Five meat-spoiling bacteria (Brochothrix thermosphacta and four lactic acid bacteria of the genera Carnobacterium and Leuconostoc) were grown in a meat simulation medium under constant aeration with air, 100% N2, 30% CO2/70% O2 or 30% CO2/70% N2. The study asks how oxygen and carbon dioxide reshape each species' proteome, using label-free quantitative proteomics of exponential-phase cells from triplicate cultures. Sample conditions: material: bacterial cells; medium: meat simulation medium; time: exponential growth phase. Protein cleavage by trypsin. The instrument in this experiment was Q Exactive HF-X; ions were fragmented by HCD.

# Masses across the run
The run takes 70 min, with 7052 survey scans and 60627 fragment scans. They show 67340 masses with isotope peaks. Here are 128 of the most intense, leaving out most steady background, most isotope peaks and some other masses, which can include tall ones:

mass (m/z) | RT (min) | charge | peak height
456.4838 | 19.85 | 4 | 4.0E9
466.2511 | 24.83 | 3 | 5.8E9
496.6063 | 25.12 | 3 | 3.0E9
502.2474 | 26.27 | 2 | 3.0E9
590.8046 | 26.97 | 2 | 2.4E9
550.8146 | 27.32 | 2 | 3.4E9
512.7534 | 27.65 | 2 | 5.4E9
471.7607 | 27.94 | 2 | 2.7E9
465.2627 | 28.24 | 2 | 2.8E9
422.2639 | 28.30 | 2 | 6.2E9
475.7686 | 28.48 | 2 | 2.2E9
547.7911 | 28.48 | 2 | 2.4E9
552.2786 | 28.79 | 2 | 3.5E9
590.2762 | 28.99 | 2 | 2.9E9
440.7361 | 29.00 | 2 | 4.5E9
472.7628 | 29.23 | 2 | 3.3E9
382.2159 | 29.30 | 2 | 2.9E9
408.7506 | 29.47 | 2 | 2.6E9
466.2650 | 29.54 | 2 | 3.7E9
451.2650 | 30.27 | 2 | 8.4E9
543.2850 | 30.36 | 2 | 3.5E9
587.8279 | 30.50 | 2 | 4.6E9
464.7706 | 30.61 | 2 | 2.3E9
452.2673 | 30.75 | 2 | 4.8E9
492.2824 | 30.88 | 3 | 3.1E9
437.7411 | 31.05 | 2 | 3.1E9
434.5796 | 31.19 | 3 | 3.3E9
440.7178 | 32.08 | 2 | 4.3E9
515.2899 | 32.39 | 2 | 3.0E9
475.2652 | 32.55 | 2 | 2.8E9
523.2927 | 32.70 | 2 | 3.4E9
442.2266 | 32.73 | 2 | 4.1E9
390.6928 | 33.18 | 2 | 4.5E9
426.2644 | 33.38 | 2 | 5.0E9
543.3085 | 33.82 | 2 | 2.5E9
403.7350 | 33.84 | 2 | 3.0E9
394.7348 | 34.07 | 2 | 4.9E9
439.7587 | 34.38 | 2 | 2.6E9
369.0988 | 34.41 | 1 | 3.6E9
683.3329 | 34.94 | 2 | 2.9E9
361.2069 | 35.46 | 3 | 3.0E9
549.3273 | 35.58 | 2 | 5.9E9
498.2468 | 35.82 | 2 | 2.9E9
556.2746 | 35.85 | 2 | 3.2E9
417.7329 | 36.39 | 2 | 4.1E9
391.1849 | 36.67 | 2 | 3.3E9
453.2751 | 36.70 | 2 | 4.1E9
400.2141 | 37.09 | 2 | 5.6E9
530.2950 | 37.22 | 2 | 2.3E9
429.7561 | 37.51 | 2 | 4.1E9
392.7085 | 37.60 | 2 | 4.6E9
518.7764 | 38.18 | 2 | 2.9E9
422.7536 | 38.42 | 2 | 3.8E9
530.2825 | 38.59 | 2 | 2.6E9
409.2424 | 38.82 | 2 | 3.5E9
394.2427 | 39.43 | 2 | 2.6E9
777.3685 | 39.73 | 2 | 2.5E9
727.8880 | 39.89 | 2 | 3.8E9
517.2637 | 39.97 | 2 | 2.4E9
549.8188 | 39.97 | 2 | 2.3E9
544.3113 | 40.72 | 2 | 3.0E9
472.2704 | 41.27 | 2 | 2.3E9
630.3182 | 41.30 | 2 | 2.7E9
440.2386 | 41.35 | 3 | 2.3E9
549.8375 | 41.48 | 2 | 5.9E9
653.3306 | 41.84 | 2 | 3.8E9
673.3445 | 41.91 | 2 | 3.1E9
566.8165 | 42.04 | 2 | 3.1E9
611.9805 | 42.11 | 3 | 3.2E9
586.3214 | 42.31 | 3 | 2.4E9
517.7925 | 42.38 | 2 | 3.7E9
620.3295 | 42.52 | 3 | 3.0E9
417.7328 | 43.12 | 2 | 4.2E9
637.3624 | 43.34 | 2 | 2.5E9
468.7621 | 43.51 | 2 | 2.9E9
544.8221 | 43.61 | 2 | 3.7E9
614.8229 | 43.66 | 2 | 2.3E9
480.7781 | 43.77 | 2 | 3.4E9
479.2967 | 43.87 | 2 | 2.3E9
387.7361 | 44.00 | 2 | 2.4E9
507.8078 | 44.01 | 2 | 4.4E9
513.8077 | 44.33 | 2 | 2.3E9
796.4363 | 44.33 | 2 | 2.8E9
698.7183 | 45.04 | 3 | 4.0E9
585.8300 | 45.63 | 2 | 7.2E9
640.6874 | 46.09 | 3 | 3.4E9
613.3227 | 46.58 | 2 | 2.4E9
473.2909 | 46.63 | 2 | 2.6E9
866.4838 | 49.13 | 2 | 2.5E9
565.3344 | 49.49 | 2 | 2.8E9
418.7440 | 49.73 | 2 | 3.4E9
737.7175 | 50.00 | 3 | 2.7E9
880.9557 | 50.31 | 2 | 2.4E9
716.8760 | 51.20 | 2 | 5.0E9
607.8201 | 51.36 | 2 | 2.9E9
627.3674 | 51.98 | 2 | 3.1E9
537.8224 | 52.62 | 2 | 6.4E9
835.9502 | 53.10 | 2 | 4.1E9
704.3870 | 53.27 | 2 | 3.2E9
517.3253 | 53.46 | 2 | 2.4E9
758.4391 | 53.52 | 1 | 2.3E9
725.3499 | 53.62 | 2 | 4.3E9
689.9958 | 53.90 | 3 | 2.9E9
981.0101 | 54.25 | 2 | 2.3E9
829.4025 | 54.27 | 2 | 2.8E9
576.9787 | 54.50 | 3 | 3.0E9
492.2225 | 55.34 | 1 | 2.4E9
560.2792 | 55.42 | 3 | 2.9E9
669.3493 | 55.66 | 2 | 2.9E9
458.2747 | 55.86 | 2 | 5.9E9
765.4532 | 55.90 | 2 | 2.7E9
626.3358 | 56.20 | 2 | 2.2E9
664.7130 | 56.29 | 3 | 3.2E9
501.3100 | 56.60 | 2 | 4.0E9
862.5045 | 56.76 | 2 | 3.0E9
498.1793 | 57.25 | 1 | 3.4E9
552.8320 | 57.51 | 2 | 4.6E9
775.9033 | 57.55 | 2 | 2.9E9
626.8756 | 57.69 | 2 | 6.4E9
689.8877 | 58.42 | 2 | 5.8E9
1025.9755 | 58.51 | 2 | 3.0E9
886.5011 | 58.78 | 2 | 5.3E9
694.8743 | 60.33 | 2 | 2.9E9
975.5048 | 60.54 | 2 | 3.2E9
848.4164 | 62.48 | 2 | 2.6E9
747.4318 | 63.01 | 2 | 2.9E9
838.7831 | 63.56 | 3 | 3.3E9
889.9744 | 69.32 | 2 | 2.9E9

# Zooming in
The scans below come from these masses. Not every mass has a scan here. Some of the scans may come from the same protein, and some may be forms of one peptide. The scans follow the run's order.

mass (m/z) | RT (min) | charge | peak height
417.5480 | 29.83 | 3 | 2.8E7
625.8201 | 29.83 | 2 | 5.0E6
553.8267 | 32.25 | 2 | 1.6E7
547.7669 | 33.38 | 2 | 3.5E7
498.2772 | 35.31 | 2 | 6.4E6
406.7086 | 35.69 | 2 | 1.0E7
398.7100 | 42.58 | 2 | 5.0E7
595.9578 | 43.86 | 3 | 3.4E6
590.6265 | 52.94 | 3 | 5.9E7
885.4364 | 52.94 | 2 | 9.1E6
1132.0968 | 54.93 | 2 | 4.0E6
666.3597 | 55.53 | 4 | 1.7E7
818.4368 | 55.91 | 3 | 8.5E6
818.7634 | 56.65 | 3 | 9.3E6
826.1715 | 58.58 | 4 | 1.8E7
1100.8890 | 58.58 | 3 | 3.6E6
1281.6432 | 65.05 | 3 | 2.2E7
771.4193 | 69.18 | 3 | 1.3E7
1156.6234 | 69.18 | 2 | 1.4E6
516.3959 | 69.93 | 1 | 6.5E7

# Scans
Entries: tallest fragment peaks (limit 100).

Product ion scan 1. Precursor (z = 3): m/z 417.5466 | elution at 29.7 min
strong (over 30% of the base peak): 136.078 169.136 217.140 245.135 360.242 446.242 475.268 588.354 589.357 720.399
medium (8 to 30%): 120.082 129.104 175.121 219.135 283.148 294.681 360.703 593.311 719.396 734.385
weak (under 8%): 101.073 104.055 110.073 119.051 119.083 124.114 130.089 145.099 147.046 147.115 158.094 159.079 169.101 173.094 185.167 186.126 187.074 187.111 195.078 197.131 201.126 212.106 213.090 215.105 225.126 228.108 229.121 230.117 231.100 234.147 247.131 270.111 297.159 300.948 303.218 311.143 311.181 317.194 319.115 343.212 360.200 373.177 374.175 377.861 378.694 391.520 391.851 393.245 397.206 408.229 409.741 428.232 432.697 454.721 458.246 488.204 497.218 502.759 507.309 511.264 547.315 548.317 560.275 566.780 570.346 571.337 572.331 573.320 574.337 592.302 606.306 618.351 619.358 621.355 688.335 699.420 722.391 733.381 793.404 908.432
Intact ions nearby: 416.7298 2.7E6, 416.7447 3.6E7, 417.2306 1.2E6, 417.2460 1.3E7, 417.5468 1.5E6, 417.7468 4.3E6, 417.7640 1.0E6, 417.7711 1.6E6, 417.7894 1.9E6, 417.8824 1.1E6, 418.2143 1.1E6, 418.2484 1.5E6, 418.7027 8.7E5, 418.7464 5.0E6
Interpretation: TQIDGDNFGKR
Match confidence: 90%
Source protein: ATP-binding cassette domain-containing protein (KII88_05010, A0AB35FYW3)
Fragment annotation:
m/z 101.07: imm(Q)
m/z 120.08: imm(F)
m/z 158.09: y1-NH3
m/z 175.12: y1
m/z 212.11: b2-H2O
m/z 213.09: b2-NH3
m/z 230.12: b2
m/z 303.22: y2
m/z 311.18: y5(2+)
m/z 343.21: y3-NH3
m/z 360.24: y3
m/z 397.21: y7(2+)
m/z 454.72: y8(2+)
m/z 507.31: y4
m/z 511.26: y9(2+)
m/z 566.78: y10-NH3(2+)
m/z 621.36: y5
m/z 793.40: y7
m/z 908.43: y8

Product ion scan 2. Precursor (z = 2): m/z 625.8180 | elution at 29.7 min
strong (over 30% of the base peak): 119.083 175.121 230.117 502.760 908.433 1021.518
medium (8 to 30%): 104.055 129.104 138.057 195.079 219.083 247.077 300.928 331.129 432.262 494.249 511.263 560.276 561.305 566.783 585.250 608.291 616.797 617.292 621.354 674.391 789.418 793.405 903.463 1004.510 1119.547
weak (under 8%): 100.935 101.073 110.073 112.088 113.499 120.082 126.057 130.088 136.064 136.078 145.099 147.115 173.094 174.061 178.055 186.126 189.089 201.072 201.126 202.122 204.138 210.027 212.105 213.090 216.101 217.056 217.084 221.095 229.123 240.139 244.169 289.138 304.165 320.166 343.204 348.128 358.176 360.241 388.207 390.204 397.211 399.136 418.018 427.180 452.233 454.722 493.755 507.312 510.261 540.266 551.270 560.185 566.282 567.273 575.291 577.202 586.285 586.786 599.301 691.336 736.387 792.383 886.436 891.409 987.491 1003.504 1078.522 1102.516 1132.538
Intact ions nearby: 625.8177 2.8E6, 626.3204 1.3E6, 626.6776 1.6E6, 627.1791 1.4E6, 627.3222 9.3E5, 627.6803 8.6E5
Same neutral mass as scan 1, in a different charge state and at about the same time. The peaks in common include scan 1's y3, y4, y5, y7, y7(2+), y8, y8(2+) and y9(2+).
Interpretation: TQIDGDNFGKR
Match confidence: 99%
Source protein: ATP-binding cassette domain-containing protein (KII88_05010, A0AB35FYW3)
Fragment annotation:
m/z 101.07: imm(Q)
m/z 112.09: imm(R-NH3)
m/z 120.08: imm(F)
m/z 175.12: y1
m/z 186.13: GK internal
m/z 201.13: ID-CO internal
m/z 202.12: a2
m/z 212.11: b2-H2O
m/z 213.09: b2-NH3
m/z 229.12: ID internal
m/z 230.12: b2
m/z 343.20: b3
m/z 360.24: y3
m/z 397.21: y7(2+)
m/z 454.72: y8(2+)
m/z 507.31: y4
m/z 511.26: y9(2+)
m/z 566.28: y10-H2O(2+)
m/z 566.78: y10-NH3(2+)
m/z 575.29: y10(2+)
m/z 621.35: y5
m/z 736.39: y6
m/z 793.41: y7
m/z 891.41: y8-NH3
m/z 908.43: y8
m/z 1003.50: y9-H2O
m/z 1021.52: y9
Probable second peptide in the scan: AMDSGDIEKER [z=2] - y2 304.17, y3 432.26, y4 561.31, b6 577.20, y5 674.39, y6 789.42

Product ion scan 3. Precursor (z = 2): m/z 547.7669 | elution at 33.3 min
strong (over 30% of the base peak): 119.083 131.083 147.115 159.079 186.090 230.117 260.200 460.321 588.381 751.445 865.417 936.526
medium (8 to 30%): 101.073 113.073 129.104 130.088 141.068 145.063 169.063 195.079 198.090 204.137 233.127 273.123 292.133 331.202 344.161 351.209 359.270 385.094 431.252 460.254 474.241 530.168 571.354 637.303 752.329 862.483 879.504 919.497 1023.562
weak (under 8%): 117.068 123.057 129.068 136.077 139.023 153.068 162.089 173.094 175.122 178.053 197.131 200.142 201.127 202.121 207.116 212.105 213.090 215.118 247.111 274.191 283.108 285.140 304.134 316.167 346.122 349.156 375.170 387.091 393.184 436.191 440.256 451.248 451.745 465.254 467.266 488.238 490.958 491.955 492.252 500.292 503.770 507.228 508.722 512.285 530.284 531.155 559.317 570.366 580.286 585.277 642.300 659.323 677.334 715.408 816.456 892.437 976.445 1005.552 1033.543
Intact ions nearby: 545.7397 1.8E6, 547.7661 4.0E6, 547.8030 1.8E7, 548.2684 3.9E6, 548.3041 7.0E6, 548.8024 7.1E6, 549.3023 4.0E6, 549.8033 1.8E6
Compared with scan 1, this peptide measures about 156.10 Da lighter. The peaks in common include scan 1's b2. Moved by the same mass: scan 1's y2 to 147.12 (y1 here), y3 to 204.14 (y2 here), y4 to 351.21 (y3 here), y5 to 465.25 (y4 here), y7 to 637.30 (y6 here).
Interpretation: TQIDGDNFGK
Match confidence: 99%
Source protein: ATP-binding cassette domain-containing protein (KII88_05010, A0AB35FYW3)
Fragment annotation:
m/z 101.07: imm(Q)
m/z 129.10: y1-H2O
m/z 130.09: y1-NH3
m/z 147.12: y1
m/z 202.12: a2
m/z 204.14: y2
m/z 212.11: b2-H2O
m/z 213.09: b2-NH3
m/z 230.12: b2
m/z 351.21: y3
m/z 465.25: y4
m/z 488.24: y9-H2O(2+)
m/z 580.29: y5
m/z 637.30: y6
m/z 752.33: y7
m/z 865.42: y8
m/z 976.45: y9-NH3
Probable second peptide in the scan: ASGQYQTVIK [z=2] - b2 159.08, y2 260.20, b4 344.16, y3 359.27, y4 460.32, b5 507.23, y5 588.38, y6 751.45, y7 879.50, y8 936.53, y9 1023.56

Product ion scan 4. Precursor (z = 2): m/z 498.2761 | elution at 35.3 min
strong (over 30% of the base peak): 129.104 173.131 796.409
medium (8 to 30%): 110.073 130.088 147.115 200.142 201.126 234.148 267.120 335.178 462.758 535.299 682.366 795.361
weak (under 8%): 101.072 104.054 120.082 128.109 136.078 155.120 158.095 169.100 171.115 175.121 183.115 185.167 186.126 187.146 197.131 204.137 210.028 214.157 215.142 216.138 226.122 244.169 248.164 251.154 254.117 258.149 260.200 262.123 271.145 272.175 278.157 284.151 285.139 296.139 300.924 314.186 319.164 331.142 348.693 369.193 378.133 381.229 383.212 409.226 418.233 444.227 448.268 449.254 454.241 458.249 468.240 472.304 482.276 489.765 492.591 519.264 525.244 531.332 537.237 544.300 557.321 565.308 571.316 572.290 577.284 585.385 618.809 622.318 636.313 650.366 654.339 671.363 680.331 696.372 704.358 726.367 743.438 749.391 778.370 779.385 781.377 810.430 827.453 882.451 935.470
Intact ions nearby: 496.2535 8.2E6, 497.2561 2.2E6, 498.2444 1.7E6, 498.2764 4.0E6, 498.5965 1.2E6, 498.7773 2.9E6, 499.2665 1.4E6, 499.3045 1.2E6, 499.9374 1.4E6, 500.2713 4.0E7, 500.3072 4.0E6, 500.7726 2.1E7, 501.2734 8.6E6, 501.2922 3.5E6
Interpretation: AKNFSLGMK
Match confidence: 99%
Source protein: ATP-binding cassette domain-containing protein (KII88_05010, A0AB35FYW3)
Fragment annotation:
m/z 104.05: imm(M)
m/z 120.08: imm(F)
m/z 129.10: y1-H2O
m/z 130.09: y1-NH3
m/z 147.12: y1
m/z 183.12: b2-NH3
m/z 200.14: b2
m/z 258.15: SLG internal
m/z 278.16: y2
m/z 314.19: b3
m/z 335.18: y3
m/z 444.23: b4-NH3
m/z 448.27: y4
m/z 454.24: y8-NH3(2+)
m/z 462.76: y8(2+)
m/z 489.77: p-NH3(2+)
m/z 535.30: y5
m/z 682.37: y6
m/z 779.39: y7-NH3
m/z 796.41: y7

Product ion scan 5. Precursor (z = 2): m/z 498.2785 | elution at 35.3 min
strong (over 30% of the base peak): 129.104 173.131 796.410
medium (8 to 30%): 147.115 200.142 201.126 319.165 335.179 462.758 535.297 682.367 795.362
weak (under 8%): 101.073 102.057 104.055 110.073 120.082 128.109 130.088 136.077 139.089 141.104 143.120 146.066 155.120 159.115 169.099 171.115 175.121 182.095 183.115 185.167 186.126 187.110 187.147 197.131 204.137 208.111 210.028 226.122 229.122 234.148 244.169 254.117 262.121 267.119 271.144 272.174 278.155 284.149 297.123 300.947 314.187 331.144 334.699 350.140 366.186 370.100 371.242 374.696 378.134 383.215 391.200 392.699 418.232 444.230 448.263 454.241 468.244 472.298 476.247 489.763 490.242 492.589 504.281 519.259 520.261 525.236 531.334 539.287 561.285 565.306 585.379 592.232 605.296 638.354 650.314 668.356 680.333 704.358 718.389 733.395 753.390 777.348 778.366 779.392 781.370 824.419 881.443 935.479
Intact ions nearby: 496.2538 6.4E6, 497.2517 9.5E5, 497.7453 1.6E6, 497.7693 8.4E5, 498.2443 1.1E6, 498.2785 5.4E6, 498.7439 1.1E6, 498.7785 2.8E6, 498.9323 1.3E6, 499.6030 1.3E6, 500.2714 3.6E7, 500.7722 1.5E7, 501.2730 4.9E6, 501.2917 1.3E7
Same precursor as scan 4 and at about the same time. Shared peaks include that scan's y1, y2, y3, y4, y5, y6, y7 and y8(2+).
Interpretation: AKNFSLGMK
Match confidence: 99%
Source protein: ATP-binding cassette domain-containing protein (KII88_05010, A0AB35FYW3)
Fragment annotation:
m/z 104.06: imm(M)
m/z 120.08: imm(F)
m/z 129.10: y1-H2O
m/z 130.09: y1-NH3
m/z 147.12: y1
m/z 183.12: b2-NH3
m/z 200.14: b2
m/z 278.16: y2
m/z 314.19: b3
m/z 335.18: y3
m/z 444.23: b4-NH3
m/z 448.26: y4
m/z 454.24: y8-NH3(2+)
m/z 462.76: y8(2+)
m/z 489.76: p-NH3(2+)
m/z 535.30: y5
m/z 682.37: y6
m/z 718.39: b7
m/z 779.39: y7-NH3
m/z 796.41: y7

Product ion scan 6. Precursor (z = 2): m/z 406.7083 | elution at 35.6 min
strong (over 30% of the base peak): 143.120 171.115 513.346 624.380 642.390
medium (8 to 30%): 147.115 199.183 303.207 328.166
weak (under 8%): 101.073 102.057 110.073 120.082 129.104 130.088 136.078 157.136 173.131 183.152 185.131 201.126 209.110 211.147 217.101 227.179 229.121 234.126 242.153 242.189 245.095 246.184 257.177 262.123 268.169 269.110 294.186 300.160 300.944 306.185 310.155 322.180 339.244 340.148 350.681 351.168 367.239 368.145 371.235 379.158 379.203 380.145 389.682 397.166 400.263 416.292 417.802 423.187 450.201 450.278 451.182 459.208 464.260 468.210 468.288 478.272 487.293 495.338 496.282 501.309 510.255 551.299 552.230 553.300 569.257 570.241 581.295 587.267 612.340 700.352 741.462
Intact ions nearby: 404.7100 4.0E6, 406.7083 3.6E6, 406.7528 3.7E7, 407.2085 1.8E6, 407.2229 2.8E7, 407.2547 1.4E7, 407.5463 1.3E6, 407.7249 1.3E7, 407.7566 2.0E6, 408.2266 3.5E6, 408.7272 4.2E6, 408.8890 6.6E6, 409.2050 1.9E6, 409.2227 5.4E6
Interpretation: NFSLGM[Oxidation]K
Match confidence: 90%
Source protein: ATP-binding cassette domain-containing protein (KII88_05010, A0AB35FYW3)
Fragment annotation:
m/z 120.08: imm(F)
m/z 129.10: y1-H2O
m/z 130.09: y1-NH3
m/z 147.12: y1
m/z 234.13: a2
m/z 245.10: b2-NH3
m/z 262.12: b2
m/z 351.17: y3
m/z 464.26: y4

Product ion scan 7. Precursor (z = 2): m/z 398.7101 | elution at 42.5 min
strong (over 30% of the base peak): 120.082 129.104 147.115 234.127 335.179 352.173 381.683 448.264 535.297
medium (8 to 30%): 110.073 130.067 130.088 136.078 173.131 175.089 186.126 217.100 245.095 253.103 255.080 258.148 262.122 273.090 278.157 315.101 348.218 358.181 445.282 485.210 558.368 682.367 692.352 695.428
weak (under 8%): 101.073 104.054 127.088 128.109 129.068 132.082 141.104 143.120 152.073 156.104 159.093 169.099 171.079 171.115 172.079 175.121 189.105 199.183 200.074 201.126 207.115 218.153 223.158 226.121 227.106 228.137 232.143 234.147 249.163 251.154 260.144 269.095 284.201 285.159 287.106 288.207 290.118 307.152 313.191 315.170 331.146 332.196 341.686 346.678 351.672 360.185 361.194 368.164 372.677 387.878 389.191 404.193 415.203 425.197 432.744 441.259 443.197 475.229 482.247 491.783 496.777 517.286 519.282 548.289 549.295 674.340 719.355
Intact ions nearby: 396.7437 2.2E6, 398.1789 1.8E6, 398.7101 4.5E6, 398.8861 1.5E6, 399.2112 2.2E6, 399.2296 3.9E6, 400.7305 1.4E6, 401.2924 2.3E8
Against scan 6, the neutral mass is about 16.00 Da lighter. Shared peaks include scan 6's b2 and y1. Moved by the same mass: that scan's y3 to 335.18, y4 to 448.26.
Interpretation: NFSLGMK
Match confidence: 99%
Source protein: ATP-binding cassette domain-containing protein (KII88_05010, A0AB35FYW3)
Fragment annotation:
m/z 104.05: imm(M)
m/z 120.08: imm(F)
m/z 129.10: y1-H2O
m/z 130.09: y1-NH3
m/z 143.12: LG-CO internal
m/z 147.12: y1
m/z 171.12: LG internal
m/z 173.13: SL-CO internal
m/z 201.13: SL internal
m/z 234.13: a2
m/z 245.10: b2-NH3
m/z 258.15: SLG internal
m/z 260.14: y2-H2O
m/z 262.12: b2
m/z 278.16: y2
m/z 331.15: b3-H2O
m/z 335.18: y3
m/z 341.69: y6(2+)
m/z 389.19: SLGM internal
m/z 448.26: y4
m/z 517.29: y5-H2O
m/z 535.30: y5
m/z 682.37: y6
Probable second peptide in the scan: NVTWHIINAK [z=3] - y2 218.15, b3 315.17, y3 332.20, y4 445.28, y5 558.37, y6 695.43

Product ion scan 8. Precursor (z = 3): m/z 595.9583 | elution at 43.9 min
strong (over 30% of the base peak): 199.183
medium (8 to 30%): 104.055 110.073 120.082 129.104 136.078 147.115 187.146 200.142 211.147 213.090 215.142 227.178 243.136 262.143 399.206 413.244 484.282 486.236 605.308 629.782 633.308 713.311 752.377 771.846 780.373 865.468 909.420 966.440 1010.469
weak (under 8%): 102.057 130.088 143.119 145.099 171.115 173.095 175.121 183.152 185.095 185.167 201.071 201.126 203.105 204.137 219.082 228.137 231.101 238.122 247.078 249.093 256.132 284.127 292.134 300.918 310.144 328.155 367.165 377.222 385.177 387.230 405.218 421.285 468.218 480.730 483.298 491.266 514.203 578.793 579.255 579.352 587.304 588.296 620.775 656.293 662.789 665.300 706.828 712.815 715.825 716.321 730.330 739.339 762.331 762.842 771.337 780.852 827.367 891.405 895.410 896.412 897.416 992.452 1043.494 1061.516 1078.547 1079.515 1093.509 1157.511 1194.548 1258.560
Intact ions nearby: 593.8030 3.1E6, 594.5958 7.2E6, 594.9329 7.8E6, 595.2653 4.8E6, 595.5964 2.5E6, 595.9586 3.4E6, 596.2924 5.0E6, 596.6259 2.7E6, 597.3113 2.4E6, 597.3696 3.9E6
Interpretation: IIETATM[Oxidation]TEFFSHDK
Match confidence: 99%
Source protein: ATP-binding cassette domain-containing protein (KII88_05010, A0AB35FYW3)
Fragment annotation:
m/z 102.06: imm(E)
m/z 104.06: imm(M)
m/z 110.07: imm(H)
m/z 120.08: imm(F)
m/z 129.10: y1-H2O
m/z 130.09: y1-NH3
m/z 145.10: TA-CO internal
m/z 147.12: y1
m/z 173.10: TA internal
m/z 199.18: a2
m/z 203.11: ET-CO internal
m/z 213.09: ET-H2O internal
m/z 215.14: IE-CO internal
m/z 227.18: b2
m/z 231.10: ET internal
m/z 243.14: IE internal
m/z 249.09: TM[Oxidation] internal
m/z 262.14: y2
m/z 399.21: y3
m/z 486.24: y4
m/z 579.26: y9(2+)
m/z 620.78: y10-H2O(2+)
m/z 629.78: y10(2+)
m/z 633.31: y5
m/z 656.29: y11-H2O(2+)
m/z 665.30: y11(2+)
m/z 706.83: y12-H2O(2+)
m/z 715.83: y12(2+)
m/z 716.32: y12(2+) iso1
m/z 771.34: y13-H2O(2+)
m/z 780.37: y6
m/z 891.41: y7-H2O
m/z 909.42: y7
m/z 992.45: y8-H2O
m/z 1010.47: y8
m/z 1093.51: y9-CH4SO
m/z 1157.51: y9
m/z 1258.56: y10

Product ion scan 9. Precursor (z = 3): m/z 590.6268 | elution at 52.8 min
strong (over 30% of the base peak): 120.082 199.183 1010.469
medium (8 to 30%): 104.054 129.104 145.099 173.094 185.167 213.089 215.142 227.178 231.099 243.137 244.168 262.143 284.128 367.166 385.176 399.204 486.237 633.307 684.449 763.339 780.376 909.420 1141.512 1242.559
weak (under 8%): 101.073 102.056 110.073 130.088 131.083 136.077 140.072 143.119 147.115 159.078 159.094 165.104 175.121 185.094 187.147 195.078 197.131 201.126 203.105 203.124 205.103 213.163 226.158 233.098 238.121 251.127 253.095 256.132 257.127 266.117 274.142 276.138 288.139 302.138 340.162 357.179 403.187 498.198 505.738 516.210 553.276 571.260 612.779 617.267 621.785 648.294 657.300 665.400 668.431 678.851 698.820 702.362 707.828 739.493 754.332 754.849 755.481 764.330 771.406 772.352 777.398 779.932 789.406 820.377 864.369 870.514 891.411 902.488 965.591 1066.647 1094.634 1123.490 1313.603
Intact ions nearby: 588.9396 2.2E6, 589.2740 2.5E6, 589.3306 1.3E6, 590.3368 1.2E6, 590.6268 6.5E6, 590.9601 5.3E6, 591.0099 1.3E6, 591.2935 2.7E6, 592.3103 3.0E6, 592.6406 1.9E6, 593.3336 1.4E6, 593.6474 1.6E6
Relative to scan 8, the neutral mass is about 15.99 Da lighter. Shared peaks include that scan's y1, y2, y3, y4, y5, y6, y7 and y8. Moved by the same mass, divided by the ion's charge: that scan's y9 to 1141.51, y9(2+) to 571.26, y10 to 1242.56, y10(2+) to 621.79, y11(2+) to 657.30.
Interpretation: IIETATMTEFFSHDK
Match confidence: 99%
Source protein: ATP-binding cassette domain-containing protein (KII88_05010, A0AB35FYW3)
Fragment annotation:
m/z 102.06: imm(E)
m/z 104.05: imm(M)
m/z 110.07: imm(H)
m/z 120.08: imm(F)
m/z 129.10: y1-H2O
m/z 130.09: y1-NH3
m/z 145.10: TA-CO internal
m/z 147.12: y1
m/z 173.09: TA internal
m/z 199.18: a2
m/z 203.11: ET-CO internal
m/z 205.10: TM-CO internal
m/z 213.09: ET-H2O internal
m/z 215.14: IE-CO internal
m/z 227.18: b2
m/z 231.10: ET internal
m/z 233.10: TM internal
m/z 243.14: IE internal
m/z 253.10: HD internal
m/z 256.13: TAT-H2O internal
m/z 262.14: y2
m/z 274.14: TAT internal
m/z 284.13: ETA-H2O internal
m/z 302.14: ETA internal
m/z 399.20: y3
m/z 403.19: ETAT internal
m/z 486.24: y4
m/z 505.74: y8(2+)
m/z 571.26: y9(2+)
m/z 612.78: y10-H2O(2+)
m/z 621.79: y10(2+)
m/z 633.31: y5
m/z 648.29: y11-H2O(2+)
m/z 657.30: y11(2+)
m/z 698.82: y12-H2O(2+)
m/z 707.83: y12(2+)
m/z 772.35: y13(2+)
m/z 780.38: y6
m/z 820.38: y14-NH3(2+)
m/z 891.41: y7-H2O
m/z 909.42: y7
m/z 1010.47: y8
m/z 1141.51: y9
m/z 1242.56: y10
m/z 1313.60: y11

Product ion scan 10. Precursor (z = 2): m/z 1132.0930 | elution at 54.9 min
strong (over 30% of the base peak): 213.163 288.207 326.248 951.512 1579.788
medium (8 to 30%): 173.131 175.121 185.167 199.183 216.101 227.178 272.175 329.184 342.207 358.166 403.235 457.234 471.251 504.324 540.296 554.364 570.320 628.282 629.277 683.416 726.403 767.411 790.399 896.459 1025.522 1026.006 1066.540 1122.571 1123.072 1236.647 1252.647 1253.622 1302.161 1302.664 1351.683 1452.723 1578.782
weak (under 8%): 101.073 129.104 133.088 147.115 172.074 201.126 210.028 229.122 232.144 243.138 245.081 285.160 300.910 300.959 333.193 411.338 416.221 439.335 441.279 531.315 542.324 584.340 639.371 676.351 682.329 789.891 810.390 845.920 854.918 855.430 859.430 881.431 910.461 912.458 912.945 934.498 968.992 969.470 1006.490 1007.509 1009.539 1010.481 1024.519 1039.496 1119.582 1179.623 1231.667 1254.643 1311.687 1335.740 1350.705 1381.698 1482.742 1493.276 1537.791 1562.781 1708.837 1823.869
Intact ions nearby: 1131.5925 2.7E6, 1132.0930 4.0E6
Interpretation: LVILDEPMN[Deamidated]GLDPQSVHDLR isolated at M+1
Match confidence: 90%
Source protein: ATP-binding cassette domain-containing protein (KII88_05010, A0AB35FYW3)
Fragment annotation:
m/z 101.07: imm(Q)
m/z 175.12: y1
m/z 185.17: a2
m/z 213.16: b2
m/z 288.21: y2
m/z 326.25: b3
m/z 342.21: ILD internal
m/z 358.17: LDE internal
m/z 403.24: y3
m/z 411.34: a4
m/z 439.34: b4
m/z 441.28: VILD internal
m/z 471.25: ILDE internal
m/z 540.30: y4
m/z 554.36: b5
m/z 639.37: y5
m/z 726.40: y6
m/z 854.92: y15(2+)
m/z 951.51: y8
m/z 1025.52: y18(2+)
m/z 1066.54: y9
m/z 1123.07: p-NH3(2+)
m/z 1179.62: y10
m/z 1236.65: y11
m/z 1351.68: y12

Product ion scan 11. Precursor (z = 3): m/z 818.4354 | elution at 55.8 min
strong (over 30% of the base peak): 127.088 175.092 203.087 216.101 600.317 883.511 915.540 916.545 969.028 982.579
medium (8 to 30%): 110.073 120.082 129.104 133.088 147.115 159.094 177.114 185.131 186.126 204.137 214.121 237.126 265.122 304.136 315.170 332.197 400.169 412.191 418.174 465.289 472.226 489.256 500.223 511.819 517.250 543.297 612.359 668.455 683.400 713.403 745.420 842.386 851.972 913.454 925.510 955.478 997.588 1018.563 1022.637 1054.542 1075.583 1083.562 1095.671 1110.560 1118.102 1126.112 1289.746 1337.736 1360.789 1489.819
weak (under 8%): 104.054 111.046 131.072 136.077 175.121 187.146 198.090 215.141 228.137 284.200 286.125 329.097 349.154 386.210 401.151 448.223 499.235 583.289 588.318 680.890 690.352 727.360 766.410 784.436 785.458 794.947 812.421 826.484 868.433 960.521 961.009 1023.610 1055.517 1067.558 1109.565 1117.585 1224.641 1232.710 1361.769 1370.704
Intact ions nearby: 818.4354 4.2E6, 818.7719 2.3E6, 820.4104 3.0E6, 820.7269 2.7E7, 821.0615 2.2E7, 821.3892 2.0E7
Interpretation: AMTNVSFNVEAGHIVGLIGPNGAGK
Match confidence: 99%
Source protein: ATP-binding cassette domain-containing protein (KII88_05010, A0AB35FYW3)
Fragment annotation:
m/z 104.05: imm(M)
m/z 110.07: imm(H)
m/z 120.08: imm(F)
m/z 129.10: y1-H2O
m/z 147.12: y1
m/z 175.09: a2
m/z 186.13: y2-H2O
m/z 198.09: TN-H2O internal
m/z 203.09: b2
m/z 204.14: y2
m/z 214.12: NV internal
m/z 216.10: TN internal
m/z 284.20: GLI internal
m/z 286.13: b3-H2O
m/z 304.14: b3
m/z 315.17: y4-NH3
m/z 332.20: y4
m/z 349.15: SFN internal
m/z 400.17: b4-H2O
m/z 401.15: b4-NH3
m/z 448.22: NVSF internal
m/z 489.26: a5
m/z 499.24: b5-H2O
m/z 500.22: b5-NH3
m/z 517.25: b5
m/z 543.30: y6
m/z 583.29: y7-NH3
m/z 600.32: y7
m/z 680.89: y15(2+)
m/z 713.40: y8
m/z 727.36: b14-H2O(2+)
m/z 745.42: y16(2+)
m/z 794.95: y17(2+)
m/z 826.48: y9
m/z 851.97: y18(2+)
m/z 883.51: y10
m/z 925.51: y19(2+)
m/z 960.52: y20-NH3(2+)
m/z 969.03: y20(2+)
m/z 982.58: y11
m/z 1018.56: y21(2+)
m/z 1075.58: y22(2+)
m/z 1095.67: y12
m/z 1117.59: y23-NH3(2+)
m/z 1126.11: y23(2+)
m/z 1289.75: y14
m/z 1360.79: y15
m/z 1489.82: y16

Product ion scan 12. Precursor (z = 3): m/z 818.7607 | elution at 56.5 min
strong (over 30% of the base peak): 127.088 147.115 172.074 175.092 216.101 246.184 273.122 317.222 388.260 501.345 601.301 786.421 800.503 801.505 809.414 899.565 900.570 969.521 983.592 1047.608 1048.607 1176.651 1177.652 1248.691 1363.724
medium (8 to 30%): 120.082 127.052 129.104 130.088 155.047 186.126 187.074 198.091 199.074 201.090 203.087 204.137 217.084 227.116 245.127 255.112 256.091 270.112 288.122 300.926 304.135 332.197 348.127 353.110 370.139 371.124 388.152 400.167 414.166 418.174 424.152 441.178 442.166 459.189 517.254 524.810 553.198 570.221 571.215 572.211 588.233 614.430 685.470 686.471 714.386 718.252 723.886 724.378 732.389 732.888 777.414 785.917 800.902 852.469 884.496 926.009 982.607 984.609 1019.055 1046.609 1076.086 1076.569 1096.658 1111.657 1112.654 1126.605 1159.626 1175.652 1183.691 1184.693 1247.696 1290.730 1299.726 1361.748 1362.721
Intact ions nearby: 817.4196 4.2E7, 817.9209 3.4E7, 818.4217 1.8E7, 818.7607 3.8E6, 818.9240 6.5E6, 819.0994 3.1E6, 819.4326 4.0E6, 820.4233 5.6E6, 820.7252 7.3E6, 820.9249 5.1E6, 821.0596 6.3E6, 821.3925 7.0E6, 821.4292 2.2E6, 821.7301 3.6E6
Against scan 11, this peptide measures about 0.98 Da heavier. The peaks in common include scan 11's b2, b3, b5, y1, y2 and y4. Moved by the same mass: scan 11's y7 to 601.30, y8 to 714.39, y10 to 884.50, y12 to 1096.66, y14 to 1290.73.
Interpretation: AMTNVSFNVEAGHIVGLIGPN[Deamidated]GAGK
Match confidence: 95%
Source protein: ATP-binding cassette domain-containing protein (KII88_05010, A0AB35FYW3)
Fragment annotation:
m/z 120.08: imm(F)
m/z 129.10: y1-H2O
m/z 130.09: y1-NH3
m/z 147.12: y1
m/z 175.09: a2
m/z 186.13: y2-H2O
m/z 203.09: b2
m/z 204.14: y2
m/z 304.14: b3
m/z 332.20: y4
m/z 400.17: b4-H2O
m/z 517.25: b5
m/z 601.30: y7
m/z 714.39: y8
m/z 852.47: y18(2+)
m/z 884.50: y10
m/z 926.01: y19(2+)
m/z 969.52: y20(2+)
m/z 1019.06: y21(2+)
m/z 1076.09: y22(2+)
m/z 1096.66: y12
m/z 1126.61: y23(2+)
m/z 1290.73: y14

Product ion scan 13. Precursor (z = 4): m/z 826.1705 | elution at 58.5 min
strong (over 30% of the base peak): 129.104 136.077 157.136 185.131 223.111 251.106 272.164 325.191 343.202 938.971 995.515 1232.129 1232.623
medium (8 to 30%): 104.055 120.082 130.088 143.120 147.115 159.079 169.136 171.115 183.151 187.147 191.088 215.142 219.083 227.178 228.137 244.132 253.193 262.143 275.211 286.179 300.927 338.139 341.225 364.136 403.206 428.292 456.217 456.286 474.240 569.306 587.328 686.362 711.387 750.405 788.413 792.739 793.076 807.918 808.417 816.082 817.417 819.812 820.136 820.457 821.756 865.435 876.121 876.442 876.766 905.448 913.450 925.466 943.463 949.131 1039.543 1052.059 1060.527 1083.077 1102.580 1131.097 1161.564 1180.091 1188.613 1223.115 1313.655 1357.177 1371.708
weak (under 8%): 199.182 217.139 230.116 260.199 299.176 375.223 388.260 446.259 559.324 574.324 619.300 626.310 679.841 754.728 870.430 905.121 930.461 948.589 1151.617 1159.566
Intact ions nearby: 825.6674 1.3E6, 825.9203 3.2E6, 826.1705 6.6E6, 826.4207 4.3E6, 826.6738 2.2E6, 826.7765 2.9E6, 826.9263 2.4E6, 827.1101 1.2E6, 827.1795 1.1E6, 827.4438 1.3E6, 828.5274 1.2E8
Interpretation: AITGLMSYSN[Deamidated]GTILFDDKPITFSDHQALDK isolated at M+2
Match confidence: 90%
Source protein: ATP-binding cassette domain-containing protein (KII88_05010, A0AB35FYW3)
Fragment annotation:
m/z 104.06: imm(M)
m/z 120.08: imm(F)
m/z 129.10: y1-H2O
m/z 130.09: y1-NH3
m/z 136.08: imm(Y)
m/z 143.12: GL-CO internal
m/z 147.12: y1
m/z 157.14: a2
m/z 159.08: TG internal
m/z 171.12: GL internal
m/z 185.13: b2
m/z 187.15: IT-CO internal
m/z 191.09: MS-CO internal
m/z 199.18: IL-CO internal
m/z 215.14: IT internal
m/z 219.08: MS internal
m/z 223.11: SY-CO internal
m/z 227.18: IL internal
m/z 244.13: y2-H2O
m/z 251.11: SY internal
m/z 262.14: y2
m/z 272.16: ITG internal
m/z 286.18: b3
m/z 325.19: b4-H2O
m/z 338.14: SYS internal
m/z 343.20: b4
m/z 375.22: y3
m/z 403.21: TGLM internal
m/z 428.29: a5
m/z 446.26: y4
m/z 456.22: DDKP internal
m/z 456.29: b5
m/z 574.32: y5
m/z 587.33: b6
m/z 626.31: y16(3+)
m/z 686.36: y12(2+)
m/z 711.39: y6
m/z 750.41: y13(2+)
m/z 792.74: y21(3+)
m/z 793.08: y21(3+) iso1
m/z 807.92: y14(2+)
m/z 808.42: y7-H2O
m/z 821.76: y22(3+)
m/z 865.44: y15(2+)
m/z 876.12: y23(3+)
m/z 905.12: y24(3+)
m/z 905.45: y24(3+) iso1
m/z 913.45: y8
m/z 930.46: y16-NH3(2+)
m/z 938.97: y16(2+)
m/z 995.52: y17(2+)
m/z 1052.06: y18(2+)
m/z 1060.53: y9
m/z 1102.58: y19(2+)
m/z 1131.10: y20(2+)
m/z 1161.56: y10
m/z 1180.09: y21-NH3(2+)
m/z 1188.61: y21(2+)
m/z 1223.12: y22-H2O(2+)
m/z 1232.13: y22(2+)
m/z 1232.62: y22(2+) iso1
m/z 1313.66: y23(2+)
m/z 1357.18: y24(2+)
m/z 1371.71: y12

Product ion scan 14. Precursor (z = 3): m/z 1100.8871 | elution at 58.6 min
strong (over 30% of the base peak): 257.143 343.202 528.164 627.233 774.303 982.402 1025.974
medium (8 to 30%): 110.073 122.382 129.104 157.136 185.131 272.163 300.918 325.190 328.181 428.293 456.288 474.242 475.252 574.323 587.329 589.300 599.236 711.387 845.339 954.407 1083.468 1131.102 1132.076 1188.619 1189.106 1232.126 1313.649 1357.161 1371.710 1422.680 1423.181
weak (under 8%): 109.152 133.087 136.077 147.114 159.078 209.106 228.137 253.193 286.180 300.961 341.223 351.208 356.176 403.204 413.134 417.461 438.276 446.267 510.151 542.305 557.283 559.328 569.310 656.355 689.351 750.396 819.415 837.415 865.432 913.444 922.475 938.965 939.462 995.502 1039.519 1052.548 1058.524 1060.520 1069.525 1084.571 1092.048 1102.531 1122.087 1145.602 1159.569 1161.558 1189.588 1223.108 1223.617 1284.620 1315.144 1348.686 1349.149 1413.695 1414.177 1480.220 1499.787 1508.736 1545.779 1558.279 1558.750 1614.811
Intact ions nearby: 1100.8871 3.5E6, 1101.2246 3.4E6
Interpretation: AITGLMSYSN[Deamidated]GTILFDDKPITFSDHQALDK isolated at M+1
Match confidence: 90%
Source protein: ATP-binding cassette domain-containing protein (KII88_05010, A0AB35FYW3)
Fragment annotation:
m/z 110.07: imm(H)
m/z 129.10: y1-H2O
m/z 136.08: imm(Y)
m/z 147.11: y1
m/z 157.14: a2
m/z 185.13: b2
m/z 272.16: ITG internal
m/z 286.18: b3
m/z 325.19: b4-H2O
m/z 343.20: b4
m/z 403.20: TGLM internal
m/z 428.29: a5
m/z 438.28: b5-H2O
m/z 446.27: y4
m/z 456.29: b5
m/z 569.31: b6-H2O
m/z 574.32: y5
m/z 587.33: b6
m/z 656.36: b7-H2O
m/z 711.39: y6
m/z 750.40: y13(2+)
m/z 819.42: b8-H2O
m/z 837.42: b8
m/z 865.43: y15(2+)
m/z 913.44: y8
m/z 938.97: y16(2+)
m/z 939.46: y16(2+) iso1
m/z 995.50: y17(2+)
m/z 1060.52: y9
m/z 1122.09: y20-H2O(2+)
m/z 1131.10: y20(2+)
m/z 1161.56: y10
m/z 1188.62: y21(2+)
m/z 1223.11: y22-H2O(2+)
m/z 1223.62: y22-NH3(2+)
m/z 1232.13: y22(2+)
m/z 1313.65: y23(2+)
m/z 1357.16: y24(2+)
m/z 1371.71: y12
m/z 1413.70: y25-H2O(2+)
m/z 1414.18: y25-NH3(2+)
m/z 1422.68: y25(2+)
m/z 1423.18: y25(2+) iso1
m/z 1499.79: y13
m/z 1558.28: y28(2+)
m/z 1614.81: y14

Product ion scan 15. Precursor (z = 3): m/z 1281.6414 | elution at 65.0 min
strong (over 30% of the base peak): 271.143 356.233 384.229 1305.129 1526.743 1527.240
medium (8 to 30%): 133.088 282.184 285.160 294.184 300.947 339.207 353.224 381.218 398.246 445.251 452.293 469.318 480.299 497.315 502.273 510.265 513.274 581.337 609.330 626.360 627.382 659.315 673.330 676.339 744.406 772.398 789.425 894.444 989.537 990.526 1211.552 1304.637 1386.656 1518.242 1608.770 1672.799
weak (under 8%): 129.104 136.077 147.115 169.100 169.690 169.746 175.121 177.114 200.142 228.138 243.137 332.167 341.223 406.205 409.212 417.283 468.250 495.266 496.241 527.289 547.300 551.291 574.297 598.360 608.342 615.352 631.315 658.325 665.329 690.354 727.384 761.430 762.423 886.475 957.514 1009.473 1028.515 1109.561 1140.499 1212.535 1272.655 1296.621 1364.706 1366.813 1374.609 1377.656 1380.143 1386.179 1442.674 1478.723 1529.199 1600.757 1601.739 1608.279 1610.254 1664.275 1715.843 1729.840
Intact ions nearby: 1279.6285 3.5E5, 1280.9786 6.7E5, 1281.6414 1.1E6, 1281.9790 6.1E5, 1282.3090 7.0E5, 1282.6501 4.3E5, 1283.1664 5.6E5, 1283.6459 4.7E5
Interpretation: VGNLIEYPAIYPN[Deamidated]MTALEHLNLYAMDTQNAADFK isolated at M+1
Match confidence: 75%
Could also be: VGNLIEYPAIYPNMTALEHLN[Deamidated]LYAMDTQNAADFK isolated at M+1 (prob. 10%)
Source protein: ATP-binding cassette domain-containing protein (KII88_05010, A0AB35FYW3)
Fragment annotation (first sequence):
m/z 129.10: a2
m/z 136.08: imm(Y)
m/z 147.12: y1
m/z 169.10: PA internal
m/z 200.14: NL-CO internal
m/z 228.14: NL internal
m/z 243.14: IE internal
m/z 271.14: b3
m/z 282.18: PAI internal
m/z 285.16: GNL internal
m/z 294.18: y2
m/z 332.17: YPA internal
m/z 341.22: NLI internal
m/z 356.23: a4
m/z 384.23: b4
m/z 398.25: GNLI internal
m/z 406.21: IEY internal
m/z 409.21: y3
m/z 445.25: YPAI internal
m/z 469.32: a5
m/z 496.24: y9-H2O(2+)
m/z 497.32: b5
m/z 551.29: y5
m/z 598.36: a6
m/z 608.34: b6-H2O
m/z 609.33: b6-NH3
m/z 626.36: b6
m/z 665.33: y6
m/z 761.43: a7
m/z 772.40: b7-NH3
m/z 789.43: b7
m/z 886.48: b8
m/z 894.44: y8
m/z 957.51: b9
m/z 1009.47: y9
m/z 1140.50: y10
m/z 1211.55: y11
m/z 1296.62: y23-NH3(2+)
m/z 1305.13: y23(2+)
m/z 1374.61: y12
m/z 1377.66: y24-H2O(2+)
m/z 1386.66: y24(2+)
m/z 1478.72: y26(2+)
m/z 1518.24: y27-H2O(2+)
m/z 1527.24: y27(2+)
m/z 1601.74: y14
m/z 1608.77: y28(2+)
m/z 1664.28: y29-H2O(2+)
m/z 1672.80: b30-H2O(2+)
m/z 1729.84: y30(2+)

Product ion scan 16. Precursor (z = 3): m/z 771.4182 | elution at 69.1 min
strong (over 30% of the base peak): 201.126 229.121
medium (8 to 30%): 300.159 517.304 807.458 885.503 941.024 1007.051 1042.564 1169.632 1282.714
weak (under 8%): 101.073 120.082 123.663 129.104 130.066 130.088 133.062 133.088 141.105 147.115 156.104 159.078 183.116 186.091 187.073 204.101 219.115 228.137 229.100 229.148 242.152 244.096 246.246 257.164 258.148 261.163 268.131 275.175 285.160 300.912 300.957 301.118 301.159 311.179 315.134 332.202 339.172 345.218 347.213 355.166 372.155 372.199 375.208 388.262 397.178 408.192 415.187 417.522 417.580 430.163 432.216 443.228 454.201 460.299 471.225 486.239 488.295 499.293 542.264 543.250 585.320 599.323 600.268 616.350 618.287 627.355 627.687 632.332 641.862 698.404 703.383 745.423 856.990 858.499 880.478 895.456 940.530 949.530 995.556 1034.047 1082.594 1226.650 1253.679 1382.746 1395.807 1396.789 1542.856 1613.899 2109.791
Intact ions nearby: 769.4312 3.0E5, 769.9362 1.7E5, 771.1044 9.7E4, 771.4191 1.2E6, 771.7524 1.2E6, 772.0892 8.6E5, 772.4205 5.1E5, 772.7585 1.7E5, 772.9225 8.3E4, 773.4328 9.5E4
Interpretation: DLADQGVAFLISSHLLDELQK
Match confidence: 99%
Source protein: ATP-binding cassette domain-containing protein (KII88_05010, A0AB35FYW3)
Fragment annotation:
m/z 101.07: imm(Q)
m/z 120.08: imm(F)
m/z 129.10: y1-H2O
m/z 130.09: y1-NH3
m/z 147.12: y1
m/z 159.08: AD-CO internal
m/z 186.09: QG internal
m/z 187.07: AD internal
m/z 201.13: a2
m/z 219.12: AF internal
m/z 228.14: GVA internal
m/z 229.12: b2
m/z 242.15: LQ internal
m/z 244.10: DQ internal
m/z 257.16: y2-H2O
m/z 258.15: y2-NH3
m/z 261.16: FL internal
m/z 275.18: y2
m/z 285.16: QGV internal
m/z 300.16: b3
m/z 301.12: DQG internal
m/z 315.13: ADQ internal
m/z 332.20: AFL internal
m/z 372.16: ADQG internal
m/z 375.21: GVAF internal
m/z 388.26: y3
m/z 397.18: b4-H2O
m/z 415.19: b4
m/z 499.29: y4-H2O
m/z 517.30: y4
m/z 543.25: b5
m/z 585.32: y10(2+)
m/z 600.27: b6
m/z 632.33: y5
m/z 641.86: y11(2+)
m/z 698.40: y12(2+)
m/z 745.42: y6
m/z 807.46: y14(2+)
m/z 856.99: y15(2+)
m/z 858.50: y7
m/z 885.50: y16(2+)
m/z 940.53: y17-H2O(2+)
m/z 941.02: y17-NH3(2+)
m/z 949.53: y17(2+)
m/z 995.56: y8
m/z 1007.05: y18(2+)
m/z 1034.05: y19-NH3(2+)
m/z 1042.56: y19(2+)
m/z 1082.59: y9
m/z 1169.63: y10
m/z 1282.71: y11
m/z 1395.81: y12
m/z 1542.86: y13
m/z 1613.90: y14

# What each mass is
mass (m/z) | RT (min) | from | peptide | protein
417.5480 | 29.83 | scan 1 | TQIDGDNFGKR | ATP-binding cassette domain-containing protein (A0AB35FYW3)
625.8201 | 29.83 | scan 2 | TQIDGDNFGKR | ATP-binding cassette domain-containing protein (A0AB35FYW3)
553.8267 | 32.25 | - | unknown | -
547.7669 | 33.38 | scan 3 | TQIDGDNFGK | ATP-binding cassette domain-containing protein (A0AB35FYW3)
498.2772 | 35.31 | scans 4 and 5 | AKNFSLGMK | ATP-binding cassette domain-containing protein (A0AB35FYW3)
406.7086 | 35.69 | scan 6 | NFSLGM[Oxidation]K | ATP-binding cassette domain-containing protein (A0AB35FYW3)
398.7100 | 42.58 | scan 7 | NFSLGMK | ATP-binding cassette domain-containing protein (A0AB35FYW3)
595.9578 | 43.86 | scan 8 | IIETATM[Oxidation]TEFFSHDK | ATP-binding cassette domain-containing protein (A0AB35FYW3)
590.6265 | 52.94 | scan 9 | IIETATMTEFFSHDK | ATP-binding cassette domain-containing protein (A0AB35FYW3)
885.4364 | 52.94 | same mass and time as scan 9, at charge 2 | IIETATMTEFFSHDK | ATP-binding cassette domain-containing protein (A0AB35FYW3)
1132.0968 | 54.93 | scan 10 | LVILDEPMN[Deamidated]GLDPQSVHDLR isolated at M+1 | ATP-binding cassette domain-containing protein (A0AB35FYW3)
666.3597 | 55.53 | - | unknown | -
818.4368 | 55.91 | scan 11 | AMTNVSFNVEAGHIVGLIGPNGAGK | ATP-binding cassette domain-containing protein (A0AB35FYW3)
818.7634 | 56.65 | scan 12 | AMTNVSFNVEAGHIVGLIGPN[Deamidated]GAGK | ATP-binding cassette domain-containing protein (A0AB35FYW3)
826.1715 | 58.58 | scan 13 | AITGLMSYSN[Deamidated]GTILFDDKPITFSDHQALDK isolated at M+2 | ATP-binding cassette domain-containing protein (A0AB35FYW3)
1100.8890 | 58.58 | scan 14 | AITGLMSYSN[Deamidated]GTILFDDKPITFSDHQALDK isolated at M+1 | ATP-binding cassette domain-containing protein (A0AB35FYW3)
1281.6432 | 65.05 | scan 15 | VGNLIEYPAIYPN[Deamidated]MTALEHLNLYAMDTQNAADFK isolated at M+1 (uncertain) | ATP-binding cassette domain-containing protein (A0AB35FYW3)
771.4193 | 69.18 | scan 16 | DLADQGVAFLISSHLLDELQK | ATP-binding cassette domain-containing protein (A0AB35FYW3)
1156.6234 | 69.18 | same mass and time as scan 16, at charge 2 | DLADQGVAFLISSHLLDELQK | ATP-binding cassette domain-containing protein (A0AB35FYW3)
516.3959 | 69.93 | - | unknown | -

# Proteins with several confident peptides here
- Scans 1, 2, 3, 4, 5, 6, 7, 8, 9, 10, 11, 12, 13, 14, 15 and 16: 10 peptides of ATP-binding cassette domain-containing protein (KII88_05010, A0AB35FYW3). These scans cover residues 18-42, 48-111, 117-127, 129-137, 152-171, 176-196 and 209-223 of its 301 residues.